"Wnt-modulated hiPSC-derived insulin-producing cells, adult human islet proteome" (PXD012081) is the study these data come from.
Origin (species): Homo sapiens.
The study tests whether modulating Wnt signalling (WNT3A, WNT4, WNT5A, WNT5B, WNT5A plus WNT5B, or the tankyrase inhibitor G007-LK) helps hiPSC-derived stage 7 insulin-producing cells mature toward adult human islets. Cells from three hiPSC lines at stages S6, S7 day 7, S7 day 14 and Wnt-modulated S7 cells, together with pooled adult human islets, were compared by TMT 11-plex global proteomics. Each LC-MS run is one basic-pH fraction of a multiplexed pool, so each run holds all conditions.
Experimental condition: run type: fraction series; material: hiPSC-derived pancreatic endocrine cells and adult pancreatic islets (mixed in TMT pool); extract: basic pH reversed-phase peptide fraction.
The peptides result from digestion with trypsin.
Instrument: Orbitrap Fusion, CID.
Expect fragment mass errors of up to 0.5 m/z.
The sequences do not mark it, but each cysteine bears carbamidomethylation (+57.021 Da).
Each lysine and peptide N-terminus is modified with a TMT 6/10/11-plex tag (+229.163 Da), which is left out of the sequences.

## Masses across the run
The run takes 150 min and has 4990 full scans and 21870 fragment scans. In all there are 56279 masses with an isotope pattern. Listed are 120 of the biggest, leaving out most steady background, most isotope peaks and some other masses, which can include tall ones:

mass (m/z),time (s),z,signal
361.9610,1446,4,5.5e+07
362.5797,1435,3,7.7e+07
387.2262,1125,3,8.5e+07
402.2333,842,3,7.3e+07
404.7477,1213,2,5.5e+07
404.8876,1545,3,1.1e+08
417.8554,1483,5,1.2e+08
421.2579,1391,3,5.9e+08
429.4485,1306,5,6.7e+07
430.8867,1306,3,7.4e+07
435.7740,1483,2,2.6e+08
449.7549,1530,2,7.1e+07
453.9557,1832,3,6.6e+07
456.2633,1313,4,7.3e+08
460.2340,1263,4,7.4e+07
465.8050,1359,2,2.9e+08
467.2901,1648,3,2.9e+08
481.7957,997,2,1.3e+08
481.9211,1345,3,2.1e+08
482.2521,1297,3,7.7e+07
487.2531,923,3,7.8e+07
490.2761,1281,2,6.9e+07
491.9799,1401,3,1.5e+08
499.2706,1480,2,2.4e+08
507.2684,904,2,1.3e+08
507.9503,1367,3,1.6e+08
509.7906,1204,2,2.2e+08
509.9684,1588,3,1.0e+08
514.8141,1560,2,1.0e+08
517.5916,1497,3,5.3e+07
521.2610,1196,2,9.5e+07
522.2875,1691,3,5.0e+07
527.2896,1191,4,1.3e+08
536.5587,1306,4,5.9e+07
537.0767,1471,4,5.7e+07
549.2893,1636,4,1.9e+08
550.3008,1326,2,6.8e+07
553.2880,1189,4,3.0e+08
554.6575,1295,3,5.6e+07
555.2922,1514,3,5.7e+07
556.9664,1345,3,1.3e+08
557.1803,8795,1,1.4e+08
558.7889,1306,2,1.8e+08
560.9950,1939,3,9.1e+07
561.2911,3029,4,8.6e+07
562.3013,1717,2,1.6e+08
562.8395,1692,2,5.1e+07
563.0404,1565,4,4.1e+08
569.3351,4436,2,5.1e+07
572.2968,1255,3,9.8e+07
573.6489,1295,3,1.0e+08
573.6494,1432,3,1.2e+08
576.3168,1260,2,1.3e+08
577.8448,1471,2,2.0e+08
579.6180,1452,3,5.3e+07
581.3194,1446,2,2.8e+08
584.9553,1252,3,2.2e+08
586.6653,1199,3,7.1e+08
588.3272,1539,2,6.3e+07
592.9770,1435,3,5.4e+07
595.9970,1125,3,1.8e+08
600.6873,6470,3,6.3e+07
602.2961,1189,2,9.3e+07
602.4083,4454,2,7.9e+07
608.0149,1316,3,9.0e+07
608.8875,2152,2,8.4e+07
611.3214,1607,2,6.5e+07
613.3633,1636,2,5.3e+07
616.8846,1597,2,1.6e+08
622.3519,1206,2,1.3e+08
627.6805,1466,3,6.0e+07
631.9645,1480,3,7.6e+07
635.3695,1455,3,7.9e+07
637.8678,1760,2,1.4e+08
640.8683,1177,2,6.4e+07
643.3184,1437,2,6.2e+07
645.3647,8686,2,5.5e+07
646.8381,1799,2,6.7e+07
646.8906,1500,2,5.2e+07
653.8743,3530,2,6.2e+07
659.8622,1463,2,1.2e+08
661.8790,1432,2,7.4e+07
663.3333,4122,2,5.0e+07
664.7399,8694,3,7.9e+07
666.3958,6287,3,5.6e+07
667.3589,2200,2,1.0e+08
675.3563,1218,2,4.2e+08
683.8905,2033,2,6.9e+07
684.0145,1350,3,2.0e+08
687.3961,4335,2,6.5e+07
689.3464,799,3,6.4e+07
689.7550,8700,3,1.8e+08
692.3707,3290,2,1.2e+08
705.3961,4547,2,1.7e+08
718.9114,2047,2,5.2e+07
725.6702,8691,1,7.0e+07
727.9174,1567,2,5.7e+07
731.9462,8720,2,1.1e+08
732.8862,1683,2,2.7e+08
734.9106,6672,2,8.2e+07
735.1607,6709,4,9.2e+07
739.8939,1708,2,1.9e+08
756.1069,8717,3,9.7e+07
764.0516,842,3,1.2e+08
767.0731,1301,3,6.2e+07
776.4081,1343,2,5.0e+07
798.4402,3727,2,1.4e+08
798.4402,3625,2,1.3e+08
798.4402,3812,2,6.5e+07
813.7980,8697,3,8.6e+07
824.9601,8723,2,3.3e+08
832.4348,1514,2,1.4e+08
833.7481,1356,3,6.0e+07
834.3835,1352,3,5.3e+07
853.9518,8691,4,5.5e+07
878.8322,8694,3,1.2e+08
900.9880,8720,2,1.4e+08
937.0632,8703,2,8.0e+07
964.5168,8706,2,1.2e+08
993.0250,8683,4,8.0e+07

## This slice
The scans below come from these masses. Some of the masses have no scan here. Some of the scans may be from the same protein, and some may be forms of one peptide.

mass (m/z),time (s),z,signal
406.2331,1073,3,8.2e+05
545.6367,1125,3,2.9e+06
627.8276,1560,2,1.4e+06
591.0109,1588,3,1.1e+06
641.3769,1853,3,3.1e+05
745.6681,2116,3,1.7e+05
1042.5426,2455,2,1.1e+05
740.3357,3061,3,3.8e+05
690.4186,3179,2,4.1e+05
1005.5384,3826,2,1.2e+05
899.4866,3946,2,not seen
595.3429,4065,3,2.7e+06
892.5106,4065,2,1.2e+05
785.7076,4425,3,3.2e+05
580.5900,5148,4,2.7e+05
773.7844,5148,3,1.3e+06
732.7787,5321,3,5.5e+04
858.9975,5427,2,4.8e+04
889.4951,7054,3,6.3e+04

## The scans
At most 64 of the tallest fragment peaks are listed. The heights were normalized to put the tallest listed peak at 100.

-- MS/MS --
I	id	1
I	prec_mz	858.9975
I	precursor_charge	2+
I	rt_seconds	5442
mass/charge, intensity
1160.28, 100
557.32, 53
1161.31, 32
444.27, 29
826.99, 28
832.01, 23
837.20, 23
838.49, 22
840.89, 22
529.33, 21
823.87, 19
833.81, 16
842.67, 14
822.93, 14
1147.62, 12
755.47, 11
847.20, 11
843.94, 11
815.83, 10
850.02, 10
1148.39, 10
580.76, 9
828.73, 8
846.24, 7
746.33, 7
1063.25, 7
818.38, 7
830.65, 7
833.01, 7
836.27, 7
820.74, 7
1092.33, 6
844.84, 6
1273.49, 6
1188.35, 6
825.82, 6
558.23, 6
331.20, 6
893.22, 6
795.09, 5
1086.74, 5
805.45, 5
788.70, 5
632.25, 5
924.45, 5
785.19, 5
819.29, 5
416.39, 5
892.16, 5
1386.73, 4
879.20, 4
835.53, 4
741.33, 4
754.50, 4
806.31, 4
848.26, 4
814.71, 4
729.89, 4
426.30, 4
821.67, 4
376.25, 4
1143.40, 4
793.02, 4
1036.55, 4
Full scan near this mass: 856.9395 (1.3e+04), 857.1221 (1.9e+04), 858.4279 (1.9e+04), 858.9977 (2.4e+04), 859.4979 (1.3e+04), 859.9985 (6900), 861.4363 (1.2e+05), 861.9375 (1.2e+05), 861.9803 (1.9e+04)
Peaks accounted for:
y7 741.33
y8 838.49
y11^2 580.76
y13 1386.73
b1 331.20
b2 444.27
b3 557.32
b2-H2O 426.30
a2 416.39
y5 or a3 529.33
prec-H2O^2 850.02
b3 13C 558.23
Best match: TLIPPQPPDVASPR - 99%
Protein: Isoform 2 of Histone deacetylase complex subunit SAP130 (SAP130, Q9H0E3-2)

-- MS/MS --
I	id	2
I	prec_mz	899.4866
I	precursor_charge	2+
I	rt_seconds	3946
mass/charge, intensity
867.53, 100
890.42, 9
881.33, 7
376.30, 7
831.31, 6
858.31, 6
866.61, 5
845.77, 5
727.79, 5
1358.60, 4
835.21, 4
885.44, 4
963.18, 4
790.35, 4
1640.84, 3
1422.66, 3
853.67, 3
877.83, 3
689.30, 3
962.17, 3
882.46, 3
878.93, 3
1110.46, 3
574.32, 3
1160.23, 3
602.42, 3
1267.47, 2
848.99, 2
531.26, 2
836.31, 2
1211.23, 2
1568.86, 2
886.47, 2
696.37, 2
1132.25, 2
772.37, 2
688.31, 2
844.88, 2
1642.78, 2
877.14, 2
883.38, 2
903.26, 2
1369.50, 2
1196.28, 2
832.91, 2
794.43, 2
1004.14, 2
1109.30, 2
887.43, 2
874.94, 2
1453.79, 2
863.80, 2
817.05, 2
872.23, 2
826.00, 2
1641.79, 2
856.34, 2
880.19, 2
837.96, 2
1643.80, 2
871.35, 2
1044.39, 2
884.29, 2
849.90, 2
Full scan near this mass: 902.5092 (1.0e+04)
Peaks accounted for:
y1 376.30
y5 794.43
y10 1267.47
b3 531.26
b4 602.42
b5 689.30
b6 790.35
b12 1422.66
b6-H2O 772.37
b7-H2O 885.44
a4 574.32
prec-H2O^2 890.42
b7-H2O 13C 886.47
Best match: DSVASTITGVM[+15.9949]DK - 99%
Protein: Perilipin-2 (PLIN2, Q99541)

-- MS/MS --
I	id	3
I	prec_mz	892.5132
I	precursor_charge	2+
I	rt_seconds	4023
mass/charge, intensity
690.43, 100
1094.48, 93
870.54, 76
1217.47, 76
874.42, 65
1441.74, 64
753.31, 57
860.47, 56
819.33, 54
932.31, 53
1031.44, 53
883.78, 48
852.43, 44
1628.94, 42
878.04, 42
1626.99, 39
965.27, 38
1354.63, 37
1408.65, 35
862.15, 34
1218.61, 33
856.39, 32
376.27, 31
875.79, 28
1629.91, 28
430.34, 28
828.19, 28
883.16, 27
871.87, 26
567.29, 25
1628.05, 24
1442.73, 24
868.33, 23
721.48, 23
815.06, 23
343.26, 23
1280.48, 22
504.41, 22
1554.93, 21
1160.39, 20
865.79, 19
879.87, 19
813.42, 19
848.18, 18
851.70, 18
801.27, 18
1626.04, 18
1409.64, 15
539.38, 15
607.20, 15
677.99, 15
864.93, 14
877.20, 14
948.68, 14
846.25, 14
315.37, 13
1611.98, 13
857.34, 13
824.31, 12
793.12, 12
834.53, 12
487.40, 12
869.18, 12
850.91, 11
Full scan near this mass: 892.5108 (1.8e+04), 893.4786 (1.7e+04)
Peaks accounted for:
y1 376.27
y2 504.41
y3 690.43
y4 819.33
y5 932.31
y6 1031.44
y7 1160.39
y8 1217.47
y9 1354.63
y9^2 677.99
y10 1441.74
y10^2 721.48
b1 343.26
b2 430.34
b3 567.29
b5 753.31
b6 852.43
b7 965.27
b8 1094.48
b9 1280.48
b10 1408.65
y4-H2O 801.27
a3 539.38
prec-H2O^2 883.78
y8 13C 1218.61
b10 13C 1409.64
y10 13C 1442.73
Best match: ISHGEVLEWQK - 99%
Protein: Serrate RNA effector molecule homolog (SRRT, Q9BXP5)

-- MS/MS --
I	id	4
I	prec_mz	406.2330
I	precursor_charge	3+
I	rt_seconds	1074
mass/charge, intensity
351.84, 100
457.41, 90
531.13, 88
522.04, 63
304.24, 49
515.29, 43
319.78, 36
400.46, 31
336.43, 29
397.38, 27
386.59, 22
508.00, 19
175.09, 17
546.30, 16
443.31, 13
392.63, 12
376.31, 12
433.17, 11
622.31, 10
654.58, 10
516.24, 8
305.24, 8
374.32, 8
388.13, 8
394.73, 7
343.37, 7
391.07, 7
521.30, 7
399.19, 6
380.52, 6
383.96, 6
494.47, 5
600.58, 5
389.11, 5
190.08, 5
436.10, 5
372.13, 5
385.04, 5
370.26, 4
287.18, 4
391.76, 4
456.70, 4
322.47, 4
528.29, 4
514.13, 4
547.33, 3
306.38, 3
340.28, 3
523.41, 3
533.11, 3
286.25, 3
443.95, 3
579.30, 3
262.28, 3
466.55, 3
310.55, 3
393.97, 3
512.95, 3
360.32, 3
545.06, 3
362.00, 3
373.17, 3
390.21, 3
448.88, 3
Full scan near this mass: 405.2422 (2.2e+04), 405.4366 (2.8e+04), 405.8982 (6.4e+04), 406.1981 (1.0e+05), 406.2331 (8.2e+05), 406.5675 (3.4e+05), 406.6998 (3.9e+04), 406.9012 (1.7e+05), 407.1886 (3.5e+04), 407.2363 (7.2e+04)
Peaks accounted for:
y1 175.09
y2 304.24
y3 433.17
y4 546.30
y5^2 351.84
b3 515.29
b4^2 336.43
b5^2 392.63
b6^2 457.41
b7^2 522.04
b3 13C 516.24
y4 13C 547.33
Best match: GLDRIEER - 99%
Protein: Perilipin-2 (PLIN2, Q99541)

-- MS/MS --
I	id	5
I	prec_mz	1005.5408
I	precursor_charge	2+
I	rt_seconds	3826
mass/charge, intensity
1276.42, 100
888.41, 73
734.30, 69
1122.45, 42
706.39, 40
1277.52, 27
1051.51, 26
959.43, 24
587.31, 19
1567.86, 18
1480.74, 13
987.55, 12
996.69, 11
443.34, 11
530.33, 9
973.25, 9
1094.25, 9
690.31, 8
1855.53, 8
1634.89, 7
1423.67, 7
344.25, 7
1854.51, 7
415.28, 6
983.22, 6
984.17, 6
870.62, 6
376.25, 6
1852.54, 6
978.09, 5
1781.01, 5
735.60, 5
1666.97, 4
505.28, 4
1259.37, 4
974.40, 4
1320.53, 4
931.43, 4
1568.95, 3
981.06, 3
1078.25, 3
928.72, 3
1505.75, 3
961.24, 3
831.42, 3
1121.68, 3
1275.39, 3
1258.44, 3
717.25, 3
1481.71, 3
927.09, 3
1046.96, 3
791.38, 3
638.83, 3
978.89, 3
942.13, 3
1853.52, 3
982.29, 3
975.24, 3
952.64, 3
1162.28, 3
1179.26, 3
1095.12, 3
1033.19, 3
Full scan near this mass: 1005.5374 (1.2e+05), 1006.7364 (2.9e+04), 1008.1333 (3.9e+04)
Peaks accounted for:
y1 376.25
y2 505.28
y4 690.31
y5 791.38
y6 888.41
y7 1051.51
y9 1276.42
y9^2 638.83
y10 1423.67
y11 1480.74
y12 1567.86
y13 1666.97
b1 344.25
b2 443.34
b3 530.33
b4 587.31
b5 734.30
b6 831.42
b7 959.43
b8 1122.45
b10 1320.53
b12 1505.75
b13 1634.89
b5-NH3 717.25
a2 415.28
a5 706.39
a7 931.43
prec-H2O^2 996.69
y9 13C 1277.52
y11 13C 1481.71
y12 13C 1568.95
Best match: NVSGFPQYPTGQEK - 99%
Protein: Transcription factor 20 (TCF20, Q9UGU0)

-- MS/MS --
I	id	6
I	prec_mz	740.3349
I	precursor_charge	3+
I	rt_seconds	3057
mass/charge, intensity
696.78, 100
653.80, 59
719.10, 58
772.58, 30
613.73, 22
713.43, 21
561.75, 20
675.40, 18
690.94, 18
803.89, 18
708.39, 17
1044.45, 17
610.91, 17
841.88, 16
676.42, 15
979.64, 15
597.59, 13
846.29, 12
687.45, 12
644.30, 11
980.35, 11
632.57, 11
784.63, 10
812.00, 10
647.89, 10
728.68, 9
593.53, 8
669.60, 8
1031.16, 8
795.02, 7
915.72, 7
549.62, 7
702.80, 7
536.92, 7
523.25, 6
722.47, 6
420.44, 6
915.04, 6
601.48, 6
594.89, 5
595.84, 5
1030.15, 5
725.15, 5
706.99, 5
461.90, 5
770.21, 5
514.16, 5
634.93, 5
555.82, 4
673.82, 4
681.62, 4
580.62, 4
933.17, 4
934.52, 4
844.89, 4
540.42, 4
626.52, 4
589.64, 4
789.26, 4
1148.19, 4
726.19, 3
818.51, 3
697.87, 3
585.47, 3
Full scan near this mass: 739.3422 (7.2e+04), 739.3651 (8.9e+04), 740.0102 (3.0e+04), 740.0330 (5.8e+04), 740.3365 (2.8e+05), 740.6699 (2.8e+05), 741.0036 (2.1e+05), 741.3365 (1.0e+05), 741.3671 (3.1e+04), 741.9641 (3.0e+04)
Peaks accounted for:
y6 789.26
y7 846.29
y14^2 812.00
b8^2 593.53
b9^2 644.30
b10^2 687.45
b12^2 784.63
b13^2 841.88
b13^3 561.75
b14^3 610.91
b15^2 980.35
b15^3 653.80
b16^2 1044.45
b16^3 696.78
Best match: VMHPETM[+15.9949]NTSGHDFEEL - 55%; VM[+15.9949]HPETMNTSGHDFEEL - 40%
Positional isomers that this scan does not fully resolve.
Protein: Neuroserpin (SERPINI1, Q99574)

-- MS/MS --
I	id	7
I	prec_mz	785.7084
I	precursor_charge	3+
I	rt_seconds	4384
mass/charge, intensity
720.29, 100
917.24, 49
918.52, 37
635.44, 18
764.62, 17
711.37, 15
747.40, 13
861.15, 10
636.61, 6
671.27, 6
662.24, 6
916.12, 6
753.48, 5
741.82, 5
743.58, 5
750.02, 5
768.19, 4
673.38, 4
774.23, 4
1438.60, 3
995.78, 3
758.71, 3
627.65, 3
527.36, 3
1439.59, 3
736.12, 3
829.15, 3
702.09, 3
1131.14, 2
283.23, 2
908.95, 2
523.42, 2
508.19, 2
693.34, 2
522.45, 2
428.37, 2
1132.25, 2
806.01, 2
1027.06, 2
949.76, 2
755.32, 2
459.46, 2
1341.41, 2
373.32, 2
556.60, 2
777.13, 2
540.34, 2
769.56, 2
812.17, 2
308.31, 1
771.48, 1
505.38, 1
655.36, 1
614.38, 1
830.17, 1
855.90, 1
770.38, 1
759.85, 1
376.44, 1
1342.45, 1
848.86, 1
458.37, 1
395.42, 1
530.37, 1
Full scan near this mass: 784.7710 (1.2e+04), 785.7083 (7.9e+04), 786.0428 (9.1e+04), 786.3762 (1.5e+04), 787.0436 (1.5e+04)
Peaks accounted for:
y7 829.15
y8 916.12
y9^2 522.45
y10 1131.14
y13 1438.60
y16^2 861.15
b3 635.44
y12-H2O^2 662.24
b11-H2O^2 or y13-NH3^2 711.37
b11^2 or y13^2 720.29
b6 or y17^2 917.24
b3 13C 636.61
y7 13C 830.17
y10 13C 1132.25
Best match: EYIPGQPPLSQSSDSS[+79.9663]PTR - 35%; EYIPGQPPLSQSS[+79.9663]DSSPTR - 35%; EYIPGQPPLSQS[+79.9663]SDSSPTR - 15%; EYIPGQPPLS[+79.9663]QSSDSSPTR - 5%
Positional isomers that this scan does not fully resolve.
Protein: Bifunctional glutamate/proline--tRNA ligase (EPRS1, P07814)

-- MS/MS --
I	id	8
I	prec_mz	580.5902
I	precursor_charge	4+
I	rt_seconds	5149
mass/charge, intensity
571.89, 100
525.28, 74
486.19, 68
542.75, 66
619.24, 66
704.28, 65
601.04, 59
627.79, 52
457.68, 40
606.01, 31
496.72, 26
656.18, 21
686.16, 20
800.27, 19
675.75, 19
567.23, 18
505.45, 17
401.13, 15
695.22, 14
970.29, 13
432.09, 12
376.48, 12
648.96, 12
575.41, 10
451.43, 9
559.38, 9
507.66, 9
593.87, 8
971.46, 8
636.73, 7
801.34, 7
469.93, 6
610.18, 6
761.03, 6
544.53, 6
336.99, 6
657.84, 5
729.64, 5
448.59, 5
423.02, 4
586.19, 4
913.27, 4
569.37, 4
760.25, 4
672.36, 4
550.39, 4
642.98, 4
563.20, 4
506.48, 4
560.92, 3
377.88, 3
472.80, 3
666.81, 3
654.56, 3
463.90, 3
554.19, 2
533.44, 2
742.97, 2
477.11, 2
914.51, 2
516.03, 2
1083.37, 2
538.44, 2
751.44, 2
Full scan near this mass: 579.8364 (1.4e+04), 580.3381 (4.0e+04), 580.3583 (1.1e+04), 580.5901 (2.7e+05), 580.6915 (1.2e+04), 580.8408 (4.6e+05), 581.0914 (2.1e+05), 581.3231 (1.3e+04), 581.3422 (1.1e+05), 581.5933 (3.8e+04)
Peaks accounted for:
y1 376.48
y2 505.45
y3^2 432.09
y6^2 575.41
y7^2 619.24
y8^2 675.75
y9^2 704.28
y10^3 507.66
b4 672.36
b5 800.27
b7 970.29
b7^2 486.19
b8^2 542.75
b3-H2O or y5^2 525.28
y2 13C 506.48
b5 13C 801.34
b7 13C 971.46
Best match: ELAEQLGLSTGEKEK - 99%
Protein: Eukaryotic translation initiation factor 3 subunit G (EIF3G, O75821)

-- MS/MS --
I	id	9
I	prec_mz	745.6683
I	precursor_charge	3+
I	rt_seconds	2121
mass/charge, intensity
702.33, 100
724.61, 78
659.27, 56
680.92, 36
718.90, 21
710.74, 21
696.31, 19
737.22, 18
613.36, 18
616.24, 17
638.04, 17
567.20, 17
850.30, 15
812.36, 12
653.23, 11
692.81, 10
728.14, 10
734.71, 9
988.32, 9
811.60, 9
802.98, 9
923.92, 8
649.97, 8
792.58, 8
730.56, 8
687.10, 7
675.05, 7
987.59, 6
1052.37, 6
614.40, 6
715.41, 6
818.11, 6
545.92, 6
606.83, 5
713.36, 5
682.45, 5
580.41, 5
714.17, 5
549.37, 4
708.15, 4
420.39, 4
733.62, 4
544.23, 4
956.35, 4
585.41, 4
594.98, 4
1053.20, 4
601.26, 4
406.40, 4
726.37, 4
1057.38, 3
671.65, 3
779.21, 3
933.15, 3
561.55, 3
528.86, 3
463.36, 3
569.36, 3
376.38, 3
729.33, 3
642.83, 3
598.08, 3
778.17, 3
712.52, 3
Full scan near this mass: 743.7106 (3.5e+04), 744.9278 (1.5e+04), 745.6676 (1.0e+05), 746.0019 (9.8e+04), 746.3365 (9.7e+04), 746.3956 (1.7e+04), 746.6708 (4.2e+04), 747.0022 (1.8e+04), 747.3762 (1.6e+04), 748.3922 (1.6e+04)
Peaks accounted for:
b3 613.36
b8^2 601.26
b12^2 792.58
b13^2 850.30
b13^3 567.20
b14^3 616.24
b15^2 988.32
b15^3 659.27
b16^3 702.33
y14-H2O^2 802.98
a3 585.41
b3 13C 614.40
Best match: VM[+15.9949]HPETM[+15.9949]NTSGHDFEEL - 90%
Protein: Neuroserpin (SERPINI1, Q99574)

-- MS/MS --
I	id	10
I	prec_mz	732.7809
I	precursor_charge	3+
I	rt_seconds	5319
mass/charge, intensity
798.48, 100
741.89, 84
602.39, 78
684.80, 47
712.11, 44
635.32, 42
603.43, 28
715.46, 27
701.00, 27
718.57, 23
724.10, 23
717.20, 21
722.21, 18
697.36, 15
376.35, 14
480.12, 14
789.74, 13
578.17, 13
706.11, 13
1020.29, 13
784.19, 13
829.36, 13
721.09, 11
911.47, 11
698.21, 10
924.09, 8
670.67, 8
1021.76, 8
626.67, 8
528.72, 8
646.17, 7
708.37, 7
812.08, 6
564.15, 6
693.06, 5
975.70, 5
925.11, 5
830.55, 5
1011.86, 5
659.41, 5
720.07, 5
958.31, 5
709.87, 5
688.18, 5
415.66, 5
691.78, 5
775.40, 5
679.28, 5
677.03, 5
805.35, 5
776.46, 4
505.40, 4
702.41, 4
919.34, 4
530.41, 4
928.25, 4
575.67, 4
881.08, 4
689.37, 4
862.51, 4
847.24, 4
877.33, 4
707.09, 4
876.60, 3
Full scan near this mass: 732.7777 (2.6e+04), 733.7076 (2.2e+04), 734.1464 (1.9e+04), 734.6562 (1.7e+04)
Peaks accounted for:
y1 376.35
y2 505.40
y3 602.39
y4 715.46
y5 829.36
b4^2 480.12
b6^2 578.17
b7^2 635.32
b9^2 741.89
y4-H2O 697.36
b8^2 or y10^2 684.80
b12^2 or y6-NH3 911.47
y3 13C 603.43
y5 13C 830.55
Best match: IKEEPVNVNIPEK - 99%
Protein: Lysine-specific demethylase RSBN1L (RSBN1L, Q6PCB5)

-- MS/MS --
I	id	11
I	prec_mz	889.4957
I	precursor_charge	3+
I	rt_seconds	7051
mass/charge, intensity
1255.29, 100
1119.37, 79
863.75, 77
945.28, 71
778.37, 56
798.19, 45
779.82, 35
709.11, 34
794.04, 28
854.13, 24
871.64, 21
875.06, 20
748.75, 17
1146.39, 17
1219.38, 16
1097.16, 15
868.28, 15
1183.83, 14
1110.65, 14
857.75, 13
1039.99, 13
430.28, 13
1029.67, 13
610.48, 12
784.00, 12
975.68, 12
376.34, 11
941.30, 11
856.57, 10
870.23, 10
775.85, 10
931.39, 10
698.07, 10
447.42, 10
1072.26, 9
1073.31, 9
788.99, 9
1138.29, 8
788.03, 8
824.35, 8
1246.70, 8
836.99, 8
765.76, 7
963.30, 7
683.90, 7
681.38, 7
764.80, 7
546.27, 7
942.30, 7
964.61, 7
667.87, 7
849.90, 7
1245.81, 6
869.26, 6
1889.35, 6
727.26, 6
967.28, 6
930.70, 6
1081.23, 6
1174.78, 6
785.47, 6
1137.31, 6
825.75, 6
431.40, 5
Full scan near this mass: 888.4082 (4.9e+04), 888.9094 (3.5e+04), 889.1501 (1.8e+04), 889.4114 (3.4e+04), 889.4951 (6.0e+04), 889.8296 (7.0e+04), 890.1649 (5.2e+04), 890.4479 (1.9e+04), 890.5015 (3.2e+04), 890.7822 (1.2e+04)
Peaks accounted for:
y1 376.34
y2 447.42
y3 610.48
y4 681.38
y5 778.37
y18^2 1119.37
y19^2 1183.83
b2 430.28
b6 824.35
b11^2 698.07
b12^2 748.75
b13^2 798.19
b14^2 863.75
b15^2 945.28
b19^2 1146.39
y19-H2O^2 1174.78
b13-H2O^2 788.99
b19-H2O^2 1137.31
Best match: AEPIAIRPTSETVMYPAYAK - 99%
Protein: Bifunctional glutamate/proline--tRNA ligase (EPRS1, P07814)

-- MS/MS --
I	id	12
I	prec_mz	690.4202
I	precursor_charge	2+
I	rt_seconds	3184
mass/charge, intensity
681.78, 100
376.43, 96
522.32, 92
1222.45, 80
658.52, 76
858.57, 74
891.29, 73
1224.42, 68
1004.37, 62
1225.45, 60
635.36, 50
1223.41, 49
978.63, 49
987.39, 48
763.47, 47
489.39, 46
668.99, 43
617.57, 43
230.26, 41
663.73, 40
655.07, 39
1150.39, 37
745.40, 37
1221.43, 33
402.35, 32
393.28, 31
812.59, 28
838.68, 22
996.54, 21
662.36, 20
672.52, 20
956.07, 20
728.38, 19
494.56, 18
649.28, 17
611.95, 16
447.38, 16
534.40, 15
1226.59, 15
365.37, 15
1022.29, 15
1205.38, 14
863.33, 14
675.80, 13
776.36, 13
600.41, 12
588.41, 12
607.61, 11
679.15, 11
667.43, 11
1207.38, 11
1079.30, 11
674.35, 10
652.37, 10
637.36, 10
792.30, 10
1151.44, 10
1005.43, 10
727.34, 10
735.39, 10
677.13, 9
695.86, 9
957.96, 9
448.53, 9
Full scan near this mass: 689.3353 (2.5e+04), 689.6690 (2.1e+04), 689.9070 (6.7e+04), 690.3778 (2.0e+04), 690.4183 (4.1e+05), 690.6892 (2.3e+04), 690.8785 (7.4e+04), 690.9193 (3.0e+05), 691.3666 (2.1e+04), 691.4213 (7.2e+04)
Peaks accounted for:
y1 376.43
y2 489.39
y3 617.57
y4 745.40
y5 858.57
y6 987.39
b1 393.28
b2 522.32
b3 635.36
b4 763.47
b5 891.29
b6 1004.37
y3-NH3 600.41
y4-NH3 728.38
a1 365.37
prec-H2O^2 681.78
b6 13C 1005.43
Best match: YELQQIK - 80%; YEIQQLK - 20%
The sequence fits with Ile and with Leu.
Protein: Lysine-specific demethylase RSBN1L (RSBN1L, Q6PCB5) (or a close relative)

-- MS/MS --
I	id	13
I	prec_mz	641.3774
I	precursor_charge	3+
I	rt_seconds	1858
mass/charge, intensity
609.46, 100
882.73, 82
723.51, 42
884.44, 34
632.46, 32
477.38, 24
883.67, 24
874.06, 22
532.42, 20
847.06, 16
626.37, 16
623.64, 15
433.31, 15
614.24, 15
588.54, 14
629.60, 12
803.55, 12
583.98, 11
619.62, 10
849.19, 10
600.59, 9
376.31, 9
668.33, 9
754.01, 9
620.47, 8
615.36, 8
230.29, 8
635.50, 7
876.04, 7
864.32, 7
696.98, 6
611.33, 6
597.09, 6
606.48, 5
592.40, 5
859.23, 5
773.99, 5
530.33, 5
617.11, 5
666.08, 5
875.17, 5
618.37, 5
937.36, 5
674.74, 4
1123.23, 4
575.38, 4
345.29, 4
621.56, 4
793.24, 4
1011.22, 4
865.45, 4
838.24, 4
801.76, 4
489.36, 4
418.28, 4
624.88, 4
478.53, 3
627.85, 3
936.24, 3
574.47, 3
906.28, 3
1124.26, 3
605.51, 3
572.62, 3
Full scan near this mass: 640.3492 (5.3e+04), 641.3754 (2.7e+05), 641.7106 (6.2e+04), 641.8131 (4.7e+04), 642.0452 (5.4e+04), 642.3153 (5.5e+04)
Peaks accounted for:
y1 376.31
y2 477.38
y3 592.40
y5^2 532.42
y6^2 597.09
y8^2 696.98
y9^2 754.01
y10^2 803.55
b3 530.33
b8^2 666.08
b9^2 723.51
b10^2 773.99
y3-NH3 575.38
b4-NH3 626.37
y2 13C 478.53
Best match: SVNLSENKDTK - 99%
Protein: Trafficking protein particle complex subunit 8 (TRAPPC8, Q9Y2L5)

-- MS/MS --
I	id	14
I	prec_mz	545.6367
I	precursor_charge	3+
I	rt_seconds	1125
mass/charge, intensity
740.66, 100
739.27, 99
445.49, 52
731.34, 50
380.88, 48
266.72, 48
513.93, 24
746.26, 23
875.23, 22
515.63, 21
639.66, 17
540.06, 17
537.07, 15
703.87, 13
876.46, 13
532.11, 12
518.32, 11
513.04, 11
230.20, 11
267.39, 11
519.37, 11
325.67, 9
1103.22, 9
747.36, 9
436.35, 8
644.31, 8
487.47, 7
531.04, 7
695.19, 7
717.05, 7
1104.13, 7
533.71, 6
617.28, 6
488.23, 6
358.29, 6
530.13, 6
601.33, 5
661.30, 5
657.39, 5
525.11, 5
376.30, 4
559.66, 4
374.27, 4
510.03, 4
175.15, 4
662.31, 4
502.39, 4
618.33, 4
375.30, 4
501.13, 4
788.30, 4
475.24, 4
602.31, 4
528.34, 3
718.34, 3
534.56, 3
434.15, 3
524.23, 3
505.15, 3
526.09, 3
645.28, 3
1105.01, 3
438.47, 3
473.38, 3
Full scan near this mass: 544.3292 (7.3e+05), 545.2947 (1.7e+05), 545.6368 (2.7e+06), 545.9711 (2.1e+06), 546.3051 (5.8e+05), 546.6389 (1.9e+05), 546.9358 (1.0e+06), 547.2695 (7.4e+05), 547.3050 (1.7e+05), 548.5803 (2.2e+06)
Peaks accounted for:
y1 175.15
y2 532.11
y2^2 266.72
y3 661.30
y4^2 380.88
y5^2 445.49
y8^2 639.66
b2 518.32
b3 617.28
b4 746.26
b5 875.23
b7 1103.22
b8^2 731.34
y3-NH3 644.31
y5-H2O^2 436.35
y3-NH3 13C 645.28
b4 13C 747.36
b7 13C 1104.13
Best match: QCVEEVEKR - 99%
Protein: Active breakpoint cluster region-related protein (ABR, Q12979)

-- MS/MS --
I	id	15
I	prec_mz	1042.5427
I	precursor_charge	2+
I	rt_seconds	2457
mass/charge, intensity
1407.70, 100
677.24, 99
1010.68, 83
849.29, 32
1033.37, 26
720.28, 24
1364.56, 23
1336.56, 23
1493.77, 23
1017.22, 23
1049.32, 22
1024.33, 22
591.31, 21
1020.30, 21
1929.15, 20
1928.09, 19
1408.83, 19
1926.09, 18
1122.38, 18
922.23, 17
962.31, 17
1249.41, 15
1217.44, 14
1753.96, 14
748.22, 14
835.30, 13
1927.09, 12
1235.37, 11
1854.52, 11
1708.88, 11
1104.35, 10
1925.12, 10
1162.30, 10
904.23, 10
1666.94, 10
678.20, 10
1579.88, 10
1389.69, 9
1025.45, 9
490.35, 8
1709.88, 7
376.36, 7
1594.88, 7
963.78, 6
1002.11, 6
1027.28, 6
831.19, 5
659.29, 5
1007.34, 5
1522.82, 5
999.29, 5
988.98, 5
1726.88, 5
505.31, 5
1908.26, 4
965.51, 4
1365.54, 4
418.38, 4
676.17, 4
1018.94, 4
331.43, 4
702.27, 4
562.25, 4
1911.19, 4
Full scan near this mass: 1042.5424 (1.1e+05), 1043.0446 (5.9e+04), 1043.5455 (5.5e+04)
Peaks accounted for:
y1 376.36
y2 490.35
y3 591.31
y4 720.28
y5 849.29
y6 962.31
y7 1049.32
y8 1162.30
y9 1249.41
y10 1336.56
y11 1407.70
y12 1522.82
y13 1579.88
y14 1666.94
y15 1753.96
b3 505.31
b4 562.25
b5 677.24
b6 748.22
b7 835.30
b8 922.23
b10 1122.38
b11 1235.37
b12 1364.56
b13 1493.77
b15 1708.88
y4-H2O 702.27
y5-H2O 831.19
y11-H2O 1389.69
b5-H2O 659.29
b8-H2O 904.23
b9-H2O 1017.22
b10-H2O 1104.35
b11-H2O 1217.44
a9 1007.34
prec-H2O^2 1033.37
b5 13C 678.20
b12 13C 1365.54
y11 13C 1408.83
b15 13C 1709.88
Best match: TSSGDASSLSIEETNK - 99%
Protein: U4/U6.U5 tri-snRNP-associated protein 1 (SART1, O43290)

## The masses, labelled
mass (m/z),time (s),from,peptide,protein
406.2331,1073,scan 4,GLDRIEER,PLIN2
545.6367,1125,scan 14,QCVEEVEKR,ABR
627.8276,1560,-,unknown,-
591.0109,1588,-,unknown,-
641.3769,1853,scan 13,SVNLSENKDTK,TRAPPC8
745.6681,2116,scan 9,VM[+15.9949]HPETM[+15.9949]NTSGHDFEEL,SERPINI1
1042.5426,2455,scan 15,TSSGDASSLSIEETNK,SART1
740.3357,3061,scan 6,VMHPETM[+15.9949]NTSGHDFEEL (site uncertain),SERPINI1
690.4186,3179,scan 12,YELQQIK (I or L uncertain),RSBN1L (or a close relative)
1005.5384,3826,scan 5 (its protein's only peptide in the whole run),NVSGFPQYPTGQEK,TCF20 (rests on one peptide)
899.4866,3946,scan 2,DSVASTITGVM[+15.9949]DK,PLIN2
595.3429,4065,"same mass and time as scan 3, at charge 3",ISHGEVLEWQK,SRRT
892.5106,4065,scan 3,ISHGEVLEWQK,SRRT
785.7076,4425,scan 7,EYIPGQPPLSQSSDSS[+79.9663]PTR (site uncertain),EPRS1
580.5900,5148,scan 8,ELAEQLGLSTGEKEK,EIF3G
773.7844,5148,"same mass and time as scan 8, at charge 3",ELAEQLGLSTGEKEK,EIF3G
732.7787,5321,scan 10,IKEEPVNVNIPEK,RSBN1L
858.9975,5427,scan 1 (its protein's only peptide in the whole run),TLIPPQPPDVASPR,SAP130 (rests on one peptide)
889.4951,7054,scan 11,AEPIAIRPTSETVMYPAYAK,EPRS1

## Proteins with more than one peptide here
- Scans 2 and 4: 2 peptides of Perilipin-2 (PLIN2, Q99541). These scans cover residues 86-93 and 128-140 of its 437 residues.
- Scans 7 and 11: 2 peptides of Bifunctional glutamate/proline--tRNA ligase (EPRS1, P07814). These scans cover residues 871-889 and 1113-1132 of its 1512 residues.
- Scans 10 and 12: 2 peptides of Lysine-specific demethylase RSBN1L (RSBN1L, Q6PCB5). These scans cover residues 747-753 and 762-774 of its 846 residues. 1 of the peptides could also come from a close relative.